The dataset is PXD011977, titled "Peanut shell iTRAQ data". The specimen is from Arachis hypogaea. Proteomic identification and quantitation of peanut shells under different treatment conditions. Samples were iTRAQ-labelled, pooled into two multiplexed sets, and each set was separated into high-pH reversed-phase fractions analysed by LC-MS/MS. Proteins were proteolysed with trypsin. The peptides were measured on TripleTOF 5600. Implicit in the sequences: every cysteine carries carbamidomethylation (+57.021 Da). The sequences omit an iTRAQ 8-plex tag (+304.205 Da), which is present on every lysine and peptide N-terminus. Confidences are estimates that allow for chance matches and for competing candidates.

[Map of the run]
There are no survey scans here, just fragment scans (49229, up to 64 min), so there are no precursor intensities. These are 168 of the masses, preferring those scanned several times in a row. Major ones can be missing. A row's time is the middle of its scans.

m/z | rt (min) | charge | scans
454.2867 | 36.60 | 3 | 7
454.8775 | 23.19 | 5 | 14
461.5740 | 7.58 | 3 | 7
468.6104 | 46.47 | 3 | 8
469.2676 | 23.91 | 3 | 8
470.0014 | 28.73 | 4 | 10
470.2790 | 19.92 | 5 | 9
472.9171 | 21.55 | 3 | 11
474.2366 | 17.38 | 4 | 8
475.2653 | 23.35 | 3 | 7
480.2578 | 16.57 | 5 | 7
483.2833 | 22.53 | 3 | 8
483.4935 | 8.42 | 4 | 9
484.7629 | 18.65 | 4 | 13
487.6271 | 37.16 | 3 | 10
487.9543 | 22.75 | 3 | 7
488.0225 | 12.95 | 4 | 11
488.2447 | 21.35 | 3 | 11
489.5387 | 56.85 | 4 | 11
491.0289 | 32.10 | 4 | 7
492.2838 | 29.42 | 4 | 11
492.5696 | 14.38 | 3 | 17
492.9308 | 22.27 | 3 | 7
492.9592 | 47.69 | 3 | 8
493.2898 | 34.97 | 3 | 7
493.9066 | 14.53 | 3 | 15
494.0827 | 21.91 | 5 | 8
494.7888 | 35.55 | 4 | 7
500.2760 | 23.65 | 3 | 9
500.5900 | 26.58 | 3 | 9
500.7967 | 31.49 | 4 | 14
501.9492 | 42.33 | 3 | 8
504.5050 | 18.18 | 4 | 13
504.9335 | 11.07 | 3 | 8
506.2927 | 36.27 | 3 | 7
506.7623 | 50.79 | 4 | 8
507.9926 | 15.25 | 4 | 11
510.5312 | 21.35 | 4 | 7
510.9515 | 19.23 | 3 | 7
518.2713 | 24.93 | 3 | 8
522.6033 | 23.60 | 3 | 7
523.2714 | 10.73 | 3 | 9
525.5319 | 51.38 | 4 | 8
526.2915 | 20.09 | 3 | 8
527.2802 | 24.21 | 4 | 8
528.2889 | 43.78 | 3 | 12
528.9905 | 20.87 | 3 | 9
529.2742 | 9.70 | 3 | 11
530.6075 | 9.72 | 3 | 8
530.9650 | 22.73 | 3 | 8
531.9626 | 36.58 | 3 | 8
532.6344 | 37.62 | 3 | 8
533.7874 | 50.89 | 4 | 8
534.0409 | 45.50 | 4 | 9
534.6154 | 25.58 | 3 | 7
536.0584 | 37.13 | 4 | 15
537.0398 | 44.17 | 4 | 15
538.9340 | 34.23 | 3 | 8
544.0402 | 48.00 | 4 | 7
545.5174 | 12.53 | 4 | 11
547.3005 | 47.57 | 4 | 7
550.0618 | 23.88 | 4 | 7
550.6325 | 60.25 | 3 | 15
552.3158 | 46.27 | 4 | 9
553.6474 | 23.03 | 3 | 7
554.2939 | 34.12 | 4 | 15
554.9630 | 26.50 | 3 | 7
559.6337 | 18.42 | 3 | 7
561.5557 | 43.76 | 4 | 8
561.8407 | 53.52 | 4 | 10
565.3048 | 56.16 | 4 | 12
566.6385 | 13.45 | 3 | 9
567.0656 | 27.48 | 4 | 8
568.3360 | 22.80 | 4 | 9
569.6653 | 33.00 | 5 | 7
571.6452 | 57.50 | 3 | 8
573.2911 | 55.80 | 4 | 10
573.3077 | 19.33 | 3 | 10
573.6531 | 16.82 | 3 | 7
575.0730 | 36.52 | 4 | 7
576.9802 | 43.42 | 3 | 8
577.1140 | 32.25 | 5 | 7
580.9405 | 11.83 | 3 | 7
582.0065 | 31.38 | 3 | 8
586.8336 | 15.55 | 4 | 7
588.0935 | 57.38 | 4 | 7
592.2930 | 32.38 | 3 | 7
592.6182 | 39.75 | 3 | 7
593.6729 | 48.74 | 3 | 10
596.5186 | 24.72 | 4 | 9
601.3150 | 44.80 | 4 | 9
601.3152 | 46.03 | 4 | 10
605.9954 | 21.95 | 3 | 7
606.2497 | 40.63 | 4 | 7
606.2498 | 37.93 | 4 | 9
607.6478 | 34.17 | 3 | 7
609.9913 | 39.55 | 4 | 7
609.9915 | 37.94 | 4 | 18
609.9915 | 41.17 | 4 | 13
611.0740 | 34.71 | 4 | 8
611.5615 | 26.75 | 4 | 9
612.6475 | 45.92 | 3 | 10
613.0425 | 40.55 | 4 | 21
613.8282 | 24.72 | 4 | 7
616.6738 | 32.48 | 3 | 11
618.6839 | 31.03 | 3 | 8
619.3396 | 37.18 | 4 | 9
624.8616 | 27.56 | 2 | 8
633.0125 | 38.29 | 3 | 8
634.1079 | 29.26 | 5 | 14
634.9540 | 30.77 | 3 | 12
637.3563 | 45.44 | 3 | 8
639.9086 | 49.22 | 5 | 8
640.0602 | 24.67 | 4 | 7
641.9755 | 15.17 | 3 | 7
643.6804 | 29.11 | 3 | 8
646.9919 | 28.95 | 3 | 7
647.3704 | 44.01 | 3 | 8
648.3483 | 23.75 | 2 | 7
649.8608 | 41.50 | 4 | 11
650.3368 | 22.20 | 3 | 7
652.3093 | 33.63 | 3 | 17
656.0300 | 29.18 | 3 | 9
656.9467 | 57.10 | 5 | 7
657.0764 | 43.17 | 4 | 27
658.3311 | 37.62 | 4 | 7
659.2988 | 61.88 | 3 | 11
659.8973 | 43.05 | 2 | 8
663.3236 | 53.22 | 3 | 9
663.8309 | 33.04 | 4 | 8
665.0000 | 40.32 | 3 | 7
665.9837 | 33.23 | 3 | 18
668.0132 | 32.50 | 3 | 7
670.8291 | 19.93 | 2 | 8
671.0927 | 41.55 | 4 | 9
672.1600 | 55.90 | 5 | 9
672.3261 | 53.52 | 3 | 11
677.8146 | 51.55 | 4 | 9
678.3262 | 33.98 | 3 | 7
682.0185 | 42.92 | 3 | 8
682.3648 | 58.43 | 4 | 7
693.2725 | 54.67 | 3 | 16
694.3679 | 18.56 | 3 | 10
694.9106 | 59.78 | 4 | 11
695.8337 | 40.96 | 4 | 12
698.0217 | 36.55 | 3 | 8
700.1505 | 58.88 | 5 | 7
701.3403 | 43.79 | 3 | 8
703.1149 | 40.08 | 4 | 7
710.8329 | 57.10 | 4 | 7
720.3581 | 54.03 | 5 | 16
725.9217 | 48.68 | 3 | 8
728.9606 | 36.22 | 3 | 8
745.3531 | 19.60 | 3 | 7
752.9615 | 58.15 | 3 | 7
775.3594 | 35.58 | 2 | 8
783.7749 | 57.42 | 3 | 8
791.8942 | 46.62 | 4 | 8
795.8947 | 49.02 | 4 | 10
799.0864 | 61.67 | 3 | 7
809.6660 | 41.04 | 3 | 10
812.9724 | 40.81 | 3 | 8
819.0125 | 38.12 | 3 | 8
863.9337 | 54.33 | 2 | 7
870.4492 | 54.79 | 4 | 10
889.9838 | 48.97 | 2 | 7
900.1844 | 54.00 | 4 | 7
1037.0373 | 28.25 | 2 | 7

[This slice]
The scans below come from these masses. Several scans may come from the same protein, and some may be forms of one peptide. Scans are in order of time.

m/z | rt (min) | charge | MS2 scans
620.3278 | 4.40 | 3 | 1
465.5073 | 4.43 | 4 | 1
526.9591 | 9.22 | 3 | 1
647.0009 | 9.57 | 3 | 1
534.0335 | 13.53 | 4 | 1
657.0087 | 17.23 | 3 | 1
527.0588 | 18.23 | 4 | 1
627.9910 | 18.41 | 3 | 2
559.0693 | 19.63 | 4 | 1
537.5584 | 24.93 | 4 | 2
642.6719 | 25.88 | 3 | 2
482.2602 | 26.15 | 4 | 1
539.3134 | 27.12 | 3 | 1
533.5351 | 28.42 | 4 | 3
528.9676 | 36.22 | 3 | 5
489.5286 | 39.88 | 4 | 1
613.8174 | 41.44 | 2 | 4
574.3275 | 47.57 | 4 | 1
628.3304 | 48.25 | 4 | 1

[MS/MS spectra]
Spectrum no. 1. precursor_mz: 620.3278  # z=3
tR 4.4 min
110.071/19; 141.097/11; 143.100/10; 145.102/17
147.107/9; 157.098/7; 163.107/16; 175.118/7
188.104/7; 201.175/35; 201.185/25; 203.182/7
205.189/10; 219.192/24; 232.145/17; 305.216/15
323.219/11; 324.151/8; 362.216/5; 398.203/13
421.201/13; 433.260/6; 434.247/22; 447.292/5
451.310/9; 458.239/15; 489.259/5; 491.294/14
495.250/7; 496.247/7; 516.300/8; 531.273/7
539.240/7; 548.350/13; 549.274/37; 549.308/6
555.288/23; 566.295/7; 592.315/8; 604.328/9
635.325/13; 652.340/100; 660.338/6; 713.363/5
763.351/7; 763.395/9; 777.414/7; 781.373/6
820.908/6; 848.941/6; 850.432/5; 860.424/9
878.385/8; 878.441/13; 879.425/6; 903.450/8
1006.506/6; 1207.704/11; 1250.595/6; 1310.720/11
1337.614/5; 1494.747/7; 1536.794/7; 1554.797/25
Interpretation: EDKPEPPPEGR
Assignment confidence: secure, 99%
Source protein: L-ascorbate peroxidase (APX, A1Z1T1)
Annotation: 175.118 y1, 232.145 y2, 305.216 cleaved tag, 324.151 internal PEP, 421.201 internal PEPP, 434.247 b1, 458.239 y4, 491.294 b3++, 531.273 b2-H2O, 549.274 b2, 555.288 y5, 604.328 b5++, 635.325 y6-NH3, 652.340 y6, 713.363 y10++, 763.395 y7-H2O, 781.373 y7, 860.424 y8-H2O, 878.441 y8, 1207.704 b5, 1310.720 y9

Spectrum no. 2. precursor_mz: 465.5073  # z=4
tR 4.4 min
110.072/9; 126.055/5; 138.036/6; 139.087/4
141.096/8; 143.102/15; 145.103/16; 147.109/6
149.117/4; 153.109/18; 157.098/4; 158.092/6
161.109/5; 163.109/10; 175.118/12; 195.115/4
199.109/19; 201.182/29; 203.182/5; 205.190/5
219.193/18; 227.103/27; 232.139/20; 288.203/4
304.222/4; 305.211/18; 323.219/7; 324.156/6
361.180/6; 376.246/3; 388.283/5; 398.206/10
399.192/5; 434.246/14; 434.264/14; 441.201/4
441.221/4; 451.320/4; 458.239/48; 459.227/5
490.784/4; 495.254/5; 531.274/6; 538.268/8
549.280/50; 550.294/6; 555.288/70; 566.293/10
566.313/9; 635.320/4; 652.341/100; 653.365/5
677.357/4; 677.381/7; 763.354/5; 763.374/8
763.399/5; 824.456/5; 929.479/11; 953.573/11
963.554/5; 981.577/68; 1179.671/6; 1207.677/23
Same neutral mass as scan 1, at another charge and at about the same time. The peaks in common include that scan's b2, y1, y2, y4, y5 and y6.
Interpretation: EDKPEPPPEGR
Assignment confidence: secure, 99%
Source protein: L-ascorbate peroxidase (APX, A1Z1T1)
Annotation: 158.092 y1-NH3, 175.118 y1, 195.115 internal PP, 199.109 internal PE-CO, 227.103 internal PE, 232.139 y2, 305.211 cleaved tag, 324.156 internal PEP, 361.180 y3, 458.239 y4, 531.274 b2-H2O, 538.268 y5-NH3, 549.280 b2, 555.288 y5, 635.320 y6-NH3, 652.341 y6, 763.374 y7-H2O, 953.573 a3, 981.577 b3, 1179.671 a5, 1207.677 b5

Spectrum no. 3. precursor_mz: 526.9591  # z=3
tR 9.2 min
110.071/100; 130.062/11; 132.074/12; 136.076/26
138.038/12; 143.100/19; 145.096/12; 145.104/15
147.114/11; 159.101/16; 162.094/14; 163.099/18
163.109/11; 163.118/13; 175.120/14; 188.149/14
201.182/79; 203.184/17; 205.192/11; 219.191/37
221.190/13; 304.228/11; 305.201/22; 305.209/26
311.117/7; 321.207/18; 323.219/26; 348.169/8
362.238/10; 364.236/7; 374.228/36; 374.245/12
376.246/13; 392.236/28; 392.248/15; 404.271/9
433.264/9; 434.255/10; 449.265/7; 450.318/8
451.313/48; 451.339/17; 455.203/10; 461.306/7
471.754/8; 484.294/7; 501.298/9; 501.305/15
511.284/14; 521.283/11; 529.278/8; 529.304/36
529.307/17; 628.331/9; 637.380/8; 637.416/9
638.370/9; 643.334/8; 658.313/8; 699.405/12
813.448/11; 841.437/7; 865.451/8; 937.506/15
Interpretation: SHLGNEWK
Assignment confidence: secure, 99%
Source protein: 40S ribosomal protein S23 (Ahy_A02g005475, A0A445E6U4)
Annotation: 110.071 immonium H, 305.209 cleaved tag, 364.236 a1, 392.248 b1, 451.313 y1, 471.754 b6++, 501.305 a2, 511.284 b2-H2O, 521.283 precursor-NH3+++, 529.304 b2, 637.380 y2, 699.405 b4, 813.448 b5, 937.506 y5

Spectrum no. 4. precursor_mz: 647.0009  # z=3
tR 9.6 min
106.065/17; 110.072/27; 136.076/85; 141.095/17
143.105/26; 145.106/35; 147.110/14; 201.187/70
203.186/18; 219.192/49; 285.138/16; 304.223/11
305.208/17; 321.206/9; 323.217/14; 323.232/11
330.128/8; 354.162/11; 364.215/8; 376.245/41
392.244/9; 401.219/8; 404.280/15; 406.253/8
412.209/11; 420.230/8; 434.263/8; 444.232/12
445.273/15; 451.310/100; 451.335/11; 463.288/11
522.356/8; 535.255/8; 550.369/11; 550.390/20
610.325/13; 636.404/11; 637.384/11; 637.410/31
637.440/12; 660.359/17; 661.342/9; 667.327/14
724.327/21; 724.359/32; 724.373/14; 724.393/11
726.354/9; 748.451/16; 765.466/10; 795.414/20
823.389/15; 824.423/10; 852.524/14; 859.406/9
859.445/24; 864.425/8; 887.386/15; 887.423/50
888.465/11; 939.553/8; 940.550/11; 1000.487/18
Interpretation: ASM[Oxidation]GGYISSQSVK
Assignment confidence: secure, 99%
Source protein: Proteasome subunit beta (Ahy_B10g102121, A0A444X199)
Annotation: 136.076 immonium Y, 305.208 cleaved tag, 376.245 b1, 445.273 b2-H2O, 451.310 y1, 463.288 b2, 550.390 y2, 610.325 b3, 637.410 y3, 660.359 b5-CH4SO, 667.327 b4, 724.359 b5, 748.451 y4-NH3, 765.466 y4, 852.524 y5, 887.423 b6, 939.553 y6, 1000.487 b7

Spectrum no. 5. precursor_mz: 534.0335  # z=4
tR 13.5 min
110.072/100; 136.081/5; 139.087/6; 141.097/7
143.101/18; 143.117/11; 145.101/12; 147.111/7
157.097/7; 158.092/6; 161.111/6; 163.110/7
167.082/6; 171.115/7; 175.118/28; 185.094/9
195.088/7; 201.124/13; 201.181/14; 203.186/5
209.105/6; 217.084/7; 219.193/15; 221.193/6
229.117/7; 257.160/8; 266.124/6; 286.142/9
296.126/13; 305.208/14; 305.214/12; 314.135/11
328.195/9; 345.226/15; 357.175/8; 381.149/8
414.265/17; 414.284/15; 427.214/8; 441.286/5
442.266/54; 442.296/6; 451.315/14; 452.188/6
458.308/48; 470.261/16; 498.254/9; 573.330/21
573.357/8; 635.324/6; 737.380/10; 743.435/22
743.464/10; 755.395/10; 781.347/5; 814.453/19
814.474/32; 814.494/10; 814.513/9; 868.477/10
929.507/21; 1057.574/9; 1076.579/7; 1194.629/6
Interpretation: HPSELAHGAN[Deamidated]AGLDIAVR
Assignment confidence: probable, 90%
Other contenders: HPSELAHGANAGLDIAVR as its M+1 isotope, outside chance, 10%
Source protein: L-ascorbate peroxidase (APX, A1Z1T1)
Annotation, taking the likeliest candidate: 110.072 immonium H, 143.117 internal GL-CO, 157.097 internal PS-CO, 158.092 y1-NH3, 167.082 internal PS-H2O, 171.115 internal GL, 175.118 y1, 185.094 internal PS, 195.088 internal HG, 201.124 internal LD-CO, 209.105 internal AH, 217.084 internal SE, 229.117 internal LD, 257.160 y2-NH3, 266.124 internal AHG, 286.142 internal GLD, 296.126 internal PSE-H2O, 305.214 cleaved tag, 314.135 internal PSE, 328.195 y3-NH3, 345.226 y3, 357.175 internal N[Deamidated]AGL, 381.149 internal HGAN[Deamidated], 414.284 a1, 427.214 internal PSEL, 441.286 y4-NH3, 442.266 b1, 458.308 y4, 470.261 b6++, 498.254 internal PSELA, 573.330 y5, 737.380 b4-H2O, 743.435 y7, 755.395 b4, 814.474 y8, 868.477 b5, 929.507 y9, 1057.574 y11, 1076.579 b7, 1194.629 y12

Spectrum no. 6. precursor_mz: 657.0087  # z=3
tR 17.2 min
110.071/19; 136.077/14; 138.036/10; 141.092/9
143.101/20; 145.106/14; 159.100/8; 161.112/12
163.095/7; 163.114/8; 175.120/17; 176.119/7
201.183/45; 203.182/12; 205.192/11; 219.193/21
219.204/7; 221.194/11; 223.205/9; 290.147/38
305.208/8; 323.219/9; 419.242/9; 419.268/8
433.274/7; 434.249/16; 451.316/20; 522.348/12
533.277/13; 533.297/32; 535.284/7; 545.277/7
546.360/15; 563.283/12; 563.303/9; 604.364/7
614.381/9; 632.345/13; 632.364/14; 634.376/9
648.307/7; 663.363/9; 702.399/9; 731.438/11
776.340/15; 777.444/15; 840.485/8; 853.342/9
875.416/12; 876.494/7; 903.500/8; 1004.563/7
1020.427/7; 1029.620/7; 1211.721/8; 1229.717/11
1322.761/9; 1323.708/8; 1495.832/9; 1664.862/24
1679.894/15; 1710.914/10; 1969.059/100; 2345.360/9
Interpretation: EEVKVEIEDDR
Assignment confidence: secure, 99%
Source protein: SHSP domain-containing protein (Ahy_B07g087831, A0A444YD32)
Annotation: 175.120 y1, 290.147 y2, 305.208 cleaved tag, 434.249 b1, 535.284 a2, 545.277 b2-H2O, 563.303 b2, 634.376 a3, 776.340 y6, 840.485 b9++, 875.416 y7, 1322.761 b6, 1679.894 b9, 1969.059 precursor

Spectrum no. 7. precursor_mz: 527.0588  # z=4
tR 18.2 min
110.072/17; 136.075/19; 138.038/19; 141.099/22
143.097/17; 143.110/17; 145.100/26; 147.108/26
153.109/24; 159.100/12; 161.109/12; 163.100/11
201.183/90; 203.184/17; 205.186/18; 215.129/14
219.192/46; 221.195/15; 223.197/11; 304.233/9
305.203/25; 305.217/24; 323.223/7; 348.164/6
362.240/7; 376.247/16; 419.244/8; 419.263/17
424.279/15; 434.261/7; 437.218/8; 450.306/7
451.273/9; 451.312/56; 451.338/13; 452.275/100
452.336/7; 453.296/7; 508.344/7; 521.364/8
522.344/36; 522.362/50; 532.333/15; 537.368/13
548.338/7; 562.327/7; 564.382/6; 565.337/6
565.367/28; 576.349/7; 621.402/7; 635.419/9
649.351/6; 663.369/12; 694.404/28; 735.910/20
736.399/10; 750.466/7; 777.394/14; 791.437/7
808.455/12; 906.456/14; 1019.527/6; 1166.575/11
Interpretation: FLENKDDIAK
Assignment confidence: secure, 99%
Source protein: Glutathione synthetase (Ahy_B06g081108, A0A444YK58)
Annotation: 305.217 cleaved tag, 424.279 a1, 451.312 y1, 452.275 b1, 522.362 y2, 537.368 a2, 565.367 b2, 635.419 y3, 663.369 internal KDD, 694.404 b3, 735.910 b7++, 736.399 b7++ 13C, 750.466 y4, 777.394 internal NKDD, 791.437 b4-NH3, 808.455 b4

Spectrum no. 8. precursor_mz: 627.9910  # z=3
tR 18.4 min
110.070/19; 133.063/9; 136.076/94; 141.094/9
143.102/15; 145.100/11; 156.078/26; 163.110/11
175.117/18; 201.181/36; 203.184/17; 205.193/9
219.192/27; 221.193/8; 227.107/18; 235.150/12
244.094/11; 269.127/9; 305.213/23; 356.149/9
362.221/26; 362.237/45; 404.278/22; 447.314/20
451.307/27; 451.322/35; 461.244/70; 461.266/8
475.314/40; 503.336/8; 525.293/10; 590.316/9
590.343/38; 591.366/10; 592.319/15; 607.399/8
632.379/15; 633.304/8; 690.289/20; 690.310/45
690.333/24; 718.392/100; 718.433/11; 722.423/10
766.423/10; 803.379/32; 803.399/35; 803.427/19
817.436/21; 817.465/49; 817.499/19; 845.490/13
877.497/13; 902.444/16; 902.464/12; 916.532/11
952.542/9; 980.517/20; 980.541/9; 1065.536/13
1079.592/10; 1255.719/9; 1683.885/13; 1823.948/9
Interpretation: GIN[Deamidated]QVYVIGGDGTQR
Assignment confidence: secure, 98%
Source protein: ATP-dependent 6-phosphofructokinase (PFK, A0A445BU22)
Annotation: 136.076 immonium Y, 175.117 y1, 244.094 internal N[Deamidated]Q, 305.213 cleaved tag, 362.237 b1, 447.314 a2, 461.244 y4, 475.314 b2, 590.343 b3, 633.304 y6, 690.310 y7, 718.392 b4, 803.399 y8, 817.465 b5, 902.464 y9, 952.542 a6, 980.541 b6, 1065.536 y10, 1079.592 b7

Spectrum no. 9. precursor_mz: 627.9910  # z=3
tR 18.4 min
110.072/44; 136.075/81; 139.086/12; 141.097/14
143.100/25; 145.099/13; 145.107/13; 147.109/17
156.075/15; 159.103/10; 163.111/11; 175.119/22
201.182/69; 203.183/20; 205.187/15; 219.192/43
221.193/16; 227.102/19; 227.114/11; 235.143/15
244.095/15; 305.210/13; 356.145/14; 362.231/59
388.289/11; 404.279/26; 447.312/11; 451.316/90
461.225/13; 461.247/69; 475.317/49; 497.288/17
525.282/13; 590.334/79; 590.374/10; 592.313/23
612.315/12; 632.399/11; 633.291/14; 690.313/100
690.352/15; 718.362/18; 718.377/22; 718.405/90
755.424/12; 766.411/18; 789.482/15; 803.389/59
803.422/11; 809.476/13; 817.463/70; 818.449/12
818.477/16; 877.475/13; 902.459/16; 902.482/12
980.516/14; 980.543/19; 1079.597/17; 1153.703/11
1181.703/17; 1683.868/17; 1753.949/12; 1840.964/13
The same precursor as scan 8 and at about the same time. Shared peaks include that scan's b6, b7, y1, y4, y6, y7, y8 and y9.
Interpretation: GIN[Deamidated]QVYVIGGDGTQR
Assignment confidence: secure, 98%
Source protein: ATP-dependent 6-phosphofructokinase (PFK, A0A445BU22)
Annotation: 136.075 immonium Y, 175.119 y1, 244.095 internal N[Deamidated]Q, 305.210 cleaved tag, 362.231 b1, 447.312 a2, 461.247 y4, 475.317 b2, 590.334 b3, 633.291 y6, 690.313 y7, 718.405 b4, 789.482 a5, 803.389 y8, 817.463 b5, 818.477 b5 13C, 902.459 y9, 980.543 b6, 1079.597 b7

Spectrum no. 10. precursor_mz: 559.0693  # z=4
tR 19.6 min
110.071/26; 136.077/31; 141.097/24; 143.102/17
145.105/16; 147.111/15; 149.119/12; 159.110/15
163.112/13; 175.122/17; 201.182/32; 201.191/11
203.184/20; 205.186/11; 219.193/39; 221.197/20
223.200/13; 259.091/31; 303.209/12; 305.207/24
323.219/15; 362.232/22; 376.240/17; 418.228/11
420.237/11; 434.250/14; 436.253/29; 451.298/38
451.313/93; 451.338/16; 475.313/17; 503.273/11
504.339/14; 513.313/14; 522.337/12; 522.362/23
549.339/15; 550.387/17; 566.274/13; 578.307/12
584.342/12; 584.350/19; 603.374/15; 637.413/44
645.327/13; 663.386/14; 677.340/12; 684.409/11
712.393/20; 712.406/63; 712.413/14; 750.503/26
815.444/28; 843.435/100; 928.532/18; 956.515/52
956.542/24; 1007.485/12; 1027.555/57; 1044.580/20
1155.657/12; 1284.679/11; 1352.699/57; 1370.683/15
Interpretation: AHAQMLAQQSLISVK
Assignment confidence: secure, 99%
Source protein: argininosuccinate lyase (Ahy_A07g033383, A0A445C982)
Annotation: 110.071 immonium H, 305.207 cleaved tag, 376.240 b1, 451.313 y1, 513.313 b2, 550.387 y2, 578.307 b8++, 584.342 b3, 637.413 y3, 677.340 b10-NH3++, 684.409 a4, 712.406 b4, 750.503 y4, 815.444 a5, 843.435 b5, 928.532 a6, 956.542 b6, 1027.555 b7, 1155.657 b8, 1352.699 b10-H2O, 1370.683 b10

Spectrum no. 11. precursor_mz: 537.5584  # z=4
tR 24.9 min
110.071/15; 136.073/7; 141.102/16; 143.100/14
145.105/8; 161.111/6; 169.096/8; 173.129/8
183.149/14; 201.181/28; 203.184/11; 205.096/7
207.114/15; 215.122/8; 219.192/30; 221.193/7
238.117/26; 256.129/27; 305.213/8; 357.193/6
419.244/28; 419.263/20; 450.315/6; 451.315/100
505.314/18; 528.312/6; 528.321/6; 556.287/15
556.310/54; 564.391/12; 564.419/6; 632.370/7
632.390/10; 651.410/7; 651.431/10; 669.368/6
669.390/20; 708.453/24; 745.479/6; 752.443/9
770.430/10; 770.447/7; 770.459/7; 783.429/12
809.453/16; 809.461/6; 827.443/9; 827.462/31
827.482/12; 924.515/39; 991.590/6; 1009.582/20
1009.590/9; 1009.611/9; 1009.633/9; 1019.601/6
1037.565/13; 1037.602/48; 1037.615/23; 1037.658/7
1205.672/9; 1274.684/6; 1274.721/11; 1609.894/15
Interpretation: NHLTGPIPASFGSLK
Assignment confidence: secure, 99%
Source protein: Leucine-rich repeat-containing N-terminal plant-type domain-containing protein (Ahy_A06g026677, A0A445CLA4)
Annotation: 110.071 immonium H, 141.102 internal PA-CO, 169.096 internal PA, 205.096 internal FG, 238.117 internal TGP-H2O, 256.129 internal TGP, 305.213 cleaved tag, 419.263 y5-H2O++, 451.315 y1, 528.321 a2, 556.310 b2, 564.391 y2, 651.431 y3, 669.390 b3, 708.453 y4, 752.443 b4-H2O, 770.447 b4, 783.429 b13-H2O++, 809.461 b5-H2O, 827.462 b5, 924.515 b6, 1009.611 a7, 1019.601 b7-H2O, 1037.602 b7, 1205.672 b9, 1274.721 b10-H2O

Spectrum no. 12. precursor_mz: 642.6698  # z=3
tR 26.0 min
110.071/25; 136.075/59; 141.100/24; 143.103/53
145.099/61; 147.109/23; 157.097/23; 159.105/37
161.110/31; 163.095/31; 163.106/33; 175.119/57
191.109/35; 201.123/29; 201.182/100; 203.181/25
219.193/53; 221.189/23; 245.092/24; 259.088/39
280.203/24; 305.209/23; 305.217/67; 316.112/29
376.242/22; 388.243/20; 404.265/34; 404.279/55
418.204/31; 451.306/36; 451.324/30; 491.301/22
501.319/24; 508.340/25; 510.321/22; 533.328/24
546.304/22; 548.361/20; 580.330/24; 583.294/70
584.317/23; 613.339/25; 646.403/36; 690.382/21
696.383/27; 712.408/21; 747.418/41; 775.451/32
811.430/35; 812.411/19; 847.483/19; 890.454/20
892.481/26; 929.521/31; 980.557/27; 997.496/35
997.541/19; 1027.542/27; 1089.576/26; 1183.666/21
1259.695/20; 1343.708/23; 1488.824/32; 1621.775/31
Interpretation: YDLSVDEAVELGRR
Assignment confidence: probable, 90%
Source protein: Proteasome subunit beta (Ahy_B10g102121, A0A444X199)
Annotation: 136.075 immonium Y, 175.119 y1, 305.209 cleaved tag, 316.112 internal DEA, 388.243 y3, 501.319 y4, 583.294 b2, 613.339 y5-NH3, 696.383 b3, 712.408 y6-NH3, 929.521 y8, 997.496 b6, 1027.542 y9-NH3, 1343.708 y12

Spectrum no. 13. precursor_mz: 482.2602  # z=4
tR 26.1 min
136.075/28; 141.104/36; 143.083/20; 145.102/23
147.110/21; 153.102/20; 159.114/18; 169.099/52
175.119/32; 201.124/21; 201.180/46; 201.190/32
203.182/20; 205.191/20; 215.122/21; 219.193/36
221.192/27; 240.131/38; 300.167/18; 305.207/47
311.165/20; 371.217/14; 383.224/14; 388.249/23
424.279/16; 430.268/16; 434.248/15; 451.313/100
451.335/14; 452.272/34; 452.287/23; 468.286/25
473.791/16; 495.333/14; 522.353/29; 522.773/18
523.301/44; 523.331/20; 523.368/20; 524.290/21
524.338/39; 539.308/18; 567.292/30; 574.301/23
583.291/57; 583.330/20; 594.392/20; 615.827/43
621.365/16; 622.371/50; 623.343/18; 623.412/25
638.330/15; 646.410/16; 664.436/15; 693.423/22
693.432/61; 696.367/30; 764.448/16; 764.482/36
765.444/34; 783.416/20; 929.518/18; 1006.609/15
The same neutral mass as scan 12, in a different charge state and at about the same time. The peaks in common include that scan's b2, b3, y1, y3 and y8.
Interpretation: YDLSVDEAVELGRR
Assignment confidence: secure, 99%
Source protein: Proteasome subunit beta (Ahy_B10g102121, A0A444X199)
Annotation: 136.075 immonium Y, 175.119 y1, 305.207 cleaved tag, 371.217 y3-NH3, 388.249 y3, 468.286 b1, 522.773 y9++, 583.291 b2, 615.827 y11++, 696.367 b3, 783.416 b4, 929.518 y8

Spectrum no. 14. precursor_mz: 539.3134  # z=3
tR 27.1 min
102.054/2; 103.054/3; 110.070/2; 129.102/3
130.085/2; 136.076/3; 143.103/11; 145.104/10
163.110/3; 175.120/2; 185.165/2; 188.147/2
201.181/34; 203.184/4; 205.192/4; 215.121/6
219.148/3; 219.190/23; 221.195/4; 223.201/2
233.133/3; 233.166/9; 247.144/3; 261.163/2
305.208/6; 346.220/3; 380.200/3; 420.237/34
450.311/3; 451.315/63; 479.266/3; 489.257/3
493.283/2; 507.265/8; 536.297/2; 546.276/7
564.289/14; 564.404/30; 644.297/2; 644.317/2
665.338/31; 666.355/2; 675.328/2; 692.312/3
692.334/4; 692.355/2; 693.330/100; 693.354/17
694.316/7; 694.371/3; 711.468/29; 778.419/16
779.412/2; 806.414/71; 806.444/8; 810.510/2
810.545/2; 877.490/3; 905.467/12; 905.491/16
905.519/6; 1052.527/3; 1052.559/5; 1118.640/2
Interpretation: DSGELVFLK
Assignment confidence: secure, 99%
Source protein: HMG-Y-related protein A (Ahy_A07g032173, A0A445C661)
Annotation: 102.054 immonium E, 219.148 internal VF-CO, 233.166 internal FL-CO, 247.144 internal VF, 261.163 internal FL, 305.208 cleaved tag, 420.237 b1, 451.315 y1, 489.257 b2-H2O, 507.265 b2, 536.297 a3, 546.276 b3-H2O, 564.289 b3, 564.404 y2, 665.338 a4, 675.328 b4-H2O, 693.330 b4, 711.468 y3, 778.419 a5, 779.412 a5 13C, 806.414 b5, 877.490 a6, 905.491 b6, 1052.559 b7

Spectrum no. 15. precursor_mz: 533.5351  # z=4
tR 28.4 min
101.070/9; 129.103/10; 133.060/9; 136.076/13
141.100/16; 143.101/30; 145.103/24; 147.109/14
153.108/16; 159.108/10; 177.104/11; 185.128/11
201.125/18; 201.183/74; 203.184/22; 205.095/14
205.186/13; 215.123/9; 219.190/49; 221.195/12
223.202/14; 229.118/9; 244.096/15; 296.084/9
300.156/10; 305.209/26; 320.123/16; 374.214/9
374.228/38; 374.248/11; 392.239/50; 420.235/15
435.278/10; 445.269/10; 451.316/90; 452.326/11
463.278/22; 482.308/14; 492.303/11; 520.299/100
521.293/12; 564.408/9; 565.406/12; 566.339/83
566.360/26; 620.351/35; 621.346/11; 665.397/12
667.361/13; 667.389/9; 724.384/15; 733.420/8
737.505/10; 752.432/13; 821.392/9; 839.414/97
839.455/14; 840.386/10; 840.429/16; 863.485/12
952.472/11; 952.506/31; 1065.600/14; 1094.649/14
Interpretation: SAGFGDILADQSVDK
Assignment confidence: secure, 99%
Source protein: 6-phosphogluconate dehydrogenase, decarboxylating (Ahy_A04g017421, A0A445DAZ1)
Annotation: 101.070 immonium Q, 177.104 internal GF-CO, 185.128 internal LA, 201.125 internal DI-CO, 205.095 internal GF, 229.118 internal DI, 300.156 internal LAD, 305.209 cleaved tag, 320.123 internal FGD, 392.239 b1, 435.278 a2, 445.269 b2-H2O, 451.316 y1, 452.326 y1 13C, 463.278 b2, 492.303 a3, 520.299 b3, 521.293 b3 13C, 566.339 y2, 665.397 y3, 667.361 b4, 724.384 b5, 752.432 y4, 821.392 b6-H2O, 839.414 b6, 840.429 b6 13C, 863.485 y5-NH3, 952.506 b7, 1065.600 b8

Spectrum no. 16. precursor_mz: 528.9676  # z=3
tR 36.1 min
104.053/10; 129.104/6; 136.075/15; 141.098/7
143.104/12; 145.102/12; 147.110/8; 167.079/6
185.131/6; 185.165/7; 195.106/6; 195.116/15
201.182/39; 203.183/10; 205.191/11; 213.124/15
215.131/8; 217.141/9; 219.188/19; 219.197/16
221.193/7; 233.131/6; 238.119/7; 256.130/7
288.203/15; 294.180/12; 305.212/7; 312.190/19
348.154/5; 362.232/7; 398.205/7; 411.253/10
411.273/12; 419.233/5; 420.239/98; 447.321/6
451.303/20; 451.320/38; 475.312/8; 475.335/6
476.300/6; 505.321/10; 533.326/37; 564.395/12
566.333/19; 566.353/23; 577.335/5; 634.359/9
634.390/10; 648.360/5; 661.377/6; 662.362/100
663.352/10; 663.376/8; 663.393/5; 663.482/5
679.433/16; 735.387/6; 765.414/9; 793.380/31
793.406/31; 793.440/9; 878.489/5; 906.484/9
Interpretation: DLEMLLDK
Assignment confidence: secure, 99%
Source protein: GB1/RHD3-type G domain-containing protein (Ahy_A03g011504, A0A445DQX3)
Annotation: 104.053 immonium M, 305.212 cleaved tag, 420.239 b1, 451.320 y1, 505.321 a2, 533.326 b2, 566.353 y2, 634.359 a3, 662.362 b3, 663.376 b3 13C, 679.433 y3, 765.414 a4, 793.406 b4, 878.489 a5, 906.484 b5

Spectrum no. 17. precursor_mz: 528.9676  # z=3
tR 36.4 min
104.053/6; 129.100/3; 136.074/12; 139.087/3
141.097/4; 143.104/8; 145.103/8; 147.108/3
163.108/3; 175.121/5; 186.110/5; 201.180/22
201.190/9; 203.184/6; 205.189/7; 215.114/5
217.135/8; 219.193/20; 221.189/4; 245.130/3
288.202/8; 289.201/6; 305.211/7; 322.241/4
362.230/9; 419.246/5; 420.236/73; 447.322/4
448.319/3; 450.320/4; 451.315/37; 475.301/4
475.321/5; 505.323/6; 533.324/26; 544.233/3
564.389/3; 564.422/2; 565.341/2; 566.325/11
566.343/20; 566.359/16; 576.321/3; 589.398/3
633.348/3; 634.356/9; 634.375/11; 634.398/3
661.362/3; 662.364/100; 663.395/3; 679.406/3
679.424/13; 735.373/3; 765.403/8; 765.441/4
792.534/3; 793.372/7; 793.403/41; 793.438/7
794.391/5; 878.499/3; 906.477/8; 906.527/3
The same precursor as scan 16 and at about the same time. Recurring here: scan 16's b1, b2, b3, b4, b5, y1, y2 and y3.
Interpretation: DLEMLLDK
Assignment confidence: secure, 99%
Source protein: GB1/RHD3-type G domain-containing protein (Ahy_A03g011504, A0A445DQX3)
Annotation: 104.053 immonium M, 217.135 internal ML-CO, 245.130 internal ML, 305.211 cleaved tag, 420.236 b1, 451.315 y1, 505.323 a2, 533.324 b2, 566.343 y2, 634.375 a3, 662.364 b3, 679.424 y3, 765.403 a4, 793.403 b4, 878.499 a5, 906.477 b5, 906.527 y5-NH3

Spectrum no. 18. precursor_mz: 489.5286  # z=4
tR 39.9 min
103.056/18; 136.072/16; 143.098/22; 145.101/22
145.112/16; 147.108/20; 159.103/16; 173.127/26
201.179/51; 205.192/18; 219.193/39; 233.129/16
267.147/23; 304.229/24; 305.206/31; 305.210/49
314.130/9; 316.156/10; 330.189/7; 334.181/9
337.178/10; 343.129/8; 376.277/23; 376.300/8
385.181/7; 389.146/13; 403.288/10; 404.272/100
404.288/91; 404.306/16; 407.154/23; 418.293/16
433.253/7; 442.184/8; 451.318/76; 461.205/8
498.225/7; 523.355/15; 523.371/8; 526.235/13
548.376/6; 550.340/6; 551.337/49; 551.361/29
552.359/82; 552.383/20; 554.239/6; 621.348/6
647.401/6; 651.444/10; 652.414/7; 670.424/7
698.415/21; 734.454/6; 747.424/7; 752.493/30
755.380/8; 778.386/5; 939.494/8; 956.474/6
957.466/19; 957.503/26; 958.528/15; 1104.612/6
Interpretation: VFFGSDFVTVTK
Assignment confidence: secure, 99%
Source protein: NifU-like protein 4 (Ahy_B09g099534, A0A444XU50)
Annotation: 305.210 cleaved tag, 376.277 a1, 404.288 b1, 407.154 internal FGSD, 451.318 y1, 523.355 a2, 551.361 b2, 552.359 y2, 651.444 y3, 670.424 a3, 698.415 b3, 734.454 y4-H2O, 752.493 y4, 939.494 b6-H2O, 957.503 b6, 1104.612 b7

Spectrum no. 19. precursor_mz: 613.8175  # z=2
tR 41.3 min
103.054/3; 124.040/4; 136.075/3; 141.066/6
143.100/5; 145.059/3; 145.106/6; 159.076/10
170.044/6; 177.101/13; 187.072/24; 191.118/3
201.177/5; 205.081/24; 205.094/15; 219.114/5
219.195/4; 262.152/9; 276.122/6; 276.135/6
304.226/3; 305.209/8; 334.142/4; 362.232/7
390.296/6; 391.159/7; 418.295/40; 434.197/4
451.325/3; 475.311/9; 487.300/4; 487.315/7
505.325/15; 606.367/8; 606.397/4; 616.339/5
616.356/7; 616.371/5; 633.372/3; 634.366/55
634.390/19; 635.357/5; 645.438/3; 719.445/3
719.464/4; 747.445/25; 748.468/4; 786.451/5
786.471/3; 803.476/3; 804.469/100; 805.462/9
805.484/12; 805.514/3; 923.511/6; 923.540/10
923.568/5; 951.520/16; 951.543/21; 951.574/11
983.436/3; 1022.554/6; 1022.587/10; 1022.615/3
Interpretation: LSELGFADA
Assignment confidence: secure, 99%
Source protein: L-ascorbate peroxidase (APX, A1Z1T1)
Annotation: 177.101 internal GF-CO, 187.072 y2-H2O, 191.118 internal FA-CO, 205.081 y2, 205.094 internal GF, 219.114 internal FA, 276.122 y3, 276.135 internal GFA, 305.209 cleaved tag, 334.142 internal FAD, 390.296 a1, 391.159 internal GFAD, 418.295 b1, 487.315 b2-H2O, 505.325 b2, 606.367 a3, 616.356 b3-H2O, 634.366 b3, 719.464 a4, 747.445 b4, 786.471 b5-H2O, 804.469 b5, 805.462 b5 13C, 805.484 b5 13C, 923.540 a6, 951.543 b6, 1022.587 b7

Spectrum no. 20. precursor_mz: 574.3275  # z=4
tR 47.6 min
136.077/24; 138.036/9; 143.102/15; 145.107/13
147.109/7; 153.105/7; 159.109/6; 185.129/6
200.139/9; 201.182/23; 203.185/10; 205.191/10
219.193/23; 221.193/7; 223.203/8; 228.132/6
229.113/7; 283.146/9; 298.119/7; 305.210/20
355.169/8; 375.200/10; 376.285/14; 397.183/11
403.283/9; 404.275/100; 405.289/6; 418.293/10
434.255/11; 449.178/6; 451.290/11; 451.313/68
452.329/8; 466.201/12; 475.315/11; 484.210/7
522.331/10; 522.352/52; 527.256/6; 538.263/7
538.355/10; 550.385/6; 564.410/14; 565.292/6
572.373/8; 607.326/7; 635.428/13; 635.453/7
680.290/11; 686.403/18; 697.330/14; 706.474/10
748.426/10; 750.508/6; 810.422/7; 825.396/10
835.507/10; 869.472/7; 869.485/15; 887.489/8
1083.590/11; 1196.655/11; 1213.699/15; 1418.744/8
Interpretation: VPANNSVNLFVEALAK
Assignment confidence: secure, 99%
Source protein: Glutathione synthetase (Ahy_B06g081108, A0A444YK58)
Annotation: 185.129 internal AL, 200.139 internal NL-CO, 228.132 internal NL, 229.113 internal VE, 305.210 cleaved tag, 375.200 internal NLF, 376.285 a1, 397.183 internal PANN, 404.275 b1, 451.313 y1, 484.210 internal PANNS, 522.352 y2, 572.373 b3, 635.428 y3, 686.403 b4, 706.474 y4, 835.507 y5, 869.472 b6-H2O, 887.489 b6, 1083.590 b8-NH3, 1196.655 b9-NH3, 1213.699 b9

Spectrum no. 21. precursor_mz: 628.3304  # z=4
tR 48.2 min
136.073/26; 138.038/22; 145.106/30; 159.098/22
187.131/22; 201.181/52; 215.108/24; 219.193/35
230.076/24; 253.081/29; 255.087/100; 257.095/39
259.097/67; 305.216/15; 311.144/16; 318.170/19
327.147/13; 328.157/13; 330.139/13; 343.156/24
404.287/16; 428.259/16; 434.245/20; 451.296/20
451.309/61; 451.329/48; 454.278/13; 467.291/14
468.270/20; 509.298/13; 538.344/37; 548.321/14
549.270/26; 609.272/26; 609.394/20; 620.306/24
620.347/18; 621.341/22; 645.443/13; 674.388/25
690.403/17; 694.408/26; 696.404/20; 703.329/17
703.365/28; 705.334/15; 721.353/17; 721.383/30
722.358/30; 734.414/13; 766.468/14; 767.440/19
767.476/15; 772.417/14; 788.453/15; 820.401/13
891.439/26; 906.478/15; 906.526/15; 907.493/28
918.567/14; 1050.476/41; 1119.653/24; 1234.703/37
Interpretation: EDATVDDLIDVIEGNRK
Assignment confidence: secure, 99%
Source protein: Developmentally-regulated G-protein (Ahy_B09g095789, A0A444XHH6)
Annotation: 434.245 b1, 451.309 y1, 549.270 b2, 620.306 b3, 674.388 y9++, 703.329 b4-H2O, 721.353 b4, 788.453 y11++, 820.401 b5, 907.493 y5, 1050.476 b7, 1119.653 y7, 1234.703 y8

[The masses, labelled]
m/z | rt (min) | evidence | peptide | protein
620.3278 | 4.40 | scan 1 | EDKPEPPPEGR | APX
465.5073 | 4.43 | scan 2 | EDKPEPPPEGR | APX
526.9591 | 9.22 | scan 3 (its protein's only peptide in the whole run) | SHLGNEWK | 40S ribosomal protein S23 (A0A445E6U4) (rests on one peptide)
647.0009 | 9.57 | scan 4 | ASM[Oxidation]GGYISSQSVK | Proteasome subunit beta (A0A444X199)
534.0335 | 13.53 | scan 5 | HPSELAHGAN[Deamidated]AGLDIAVR | APX
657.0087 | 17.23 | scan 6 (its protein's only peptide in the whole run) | EEVKVEIEDDR | SHSP domain-containing protein (A0A444YD32) (rests on one peptide)
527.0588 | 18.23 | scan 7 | FLENKDDIAK | Glutathione synthetase (A0A444YK58)
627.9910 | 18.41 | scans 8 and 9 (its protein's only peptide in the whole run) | GIN[Deamidated]QVYVIGGDGTQR | PFK (rests on one peptide)
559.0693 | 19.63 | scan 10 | AHAQMLAQQSLISVK | argininosuccinate lyase (A0A445C982)
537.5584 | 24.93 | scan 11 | NHLTGPIPASFGSLK | Leucine-rich repeat-containing N-terminal plant-type domain-containing protein (A0A445CLA4)
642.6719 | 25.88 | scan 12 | YDLSVDEAVELGRR | Proteasome subunit beta (A0A444X199)
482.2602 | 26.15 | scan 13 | YDLSVDEAVELGRR | Proteasome subunit beta (A0A444X199)
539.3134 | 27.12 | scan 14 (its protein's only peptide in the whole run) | DSGELVFLK | HMG-Y-related protein A (A0A445C661) (rests on one peptide)
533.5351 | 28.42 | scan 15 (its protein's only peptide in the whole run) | SAGFGDILADQSVDK | 6-phosphogluconate dehydrogenase, decarboxylating (A0A445DAZ1) (rests on one peptide)
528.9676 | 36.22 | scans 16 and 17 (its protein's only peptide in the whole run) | DLEMLLDK | GB1/RHD3-type G domain-containing protein (A0A445DQX3) (rests on one peptide)
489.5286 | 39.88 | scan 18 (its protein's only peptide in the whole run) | VFFGSDFVTVTK | NifU-like protein 4 (A0A444XU50) (rests on one peptide)
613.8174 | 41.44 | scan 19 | LSELGFADA | APX
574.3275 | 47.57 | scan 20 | VPANNSVNLFVEALAK | Glutathione synthetase (A0A444YK58)
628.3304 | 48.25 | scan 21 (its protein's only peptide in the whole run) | EDATVDDLIDVIEGNRK | Developmentally-regulated G-protein (A0A444XHH6) (rests on one peptide)

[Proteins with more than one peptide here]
- Scans 1, 2, 5 and 19: 3 peptides of L-ascorbate peroxidase (APX, A1Z1T1). These scans cover residues 62-79, 120-130 and 242-250 of its 250 residues.
- Scans 4, 12 and 13: 2 peptides of Proteasome subunit beta (Ahy_B10g102121, A0A444X199). These scans cover residues 75-87 and 200-213 of its 272 residues.
- Scans 7 and 20: 2 peptides of Glutathione synthetase (Ahy_B06g081108, A0A444YK58). These scans cover residues 248-263 and 420-429 of its 570 residues.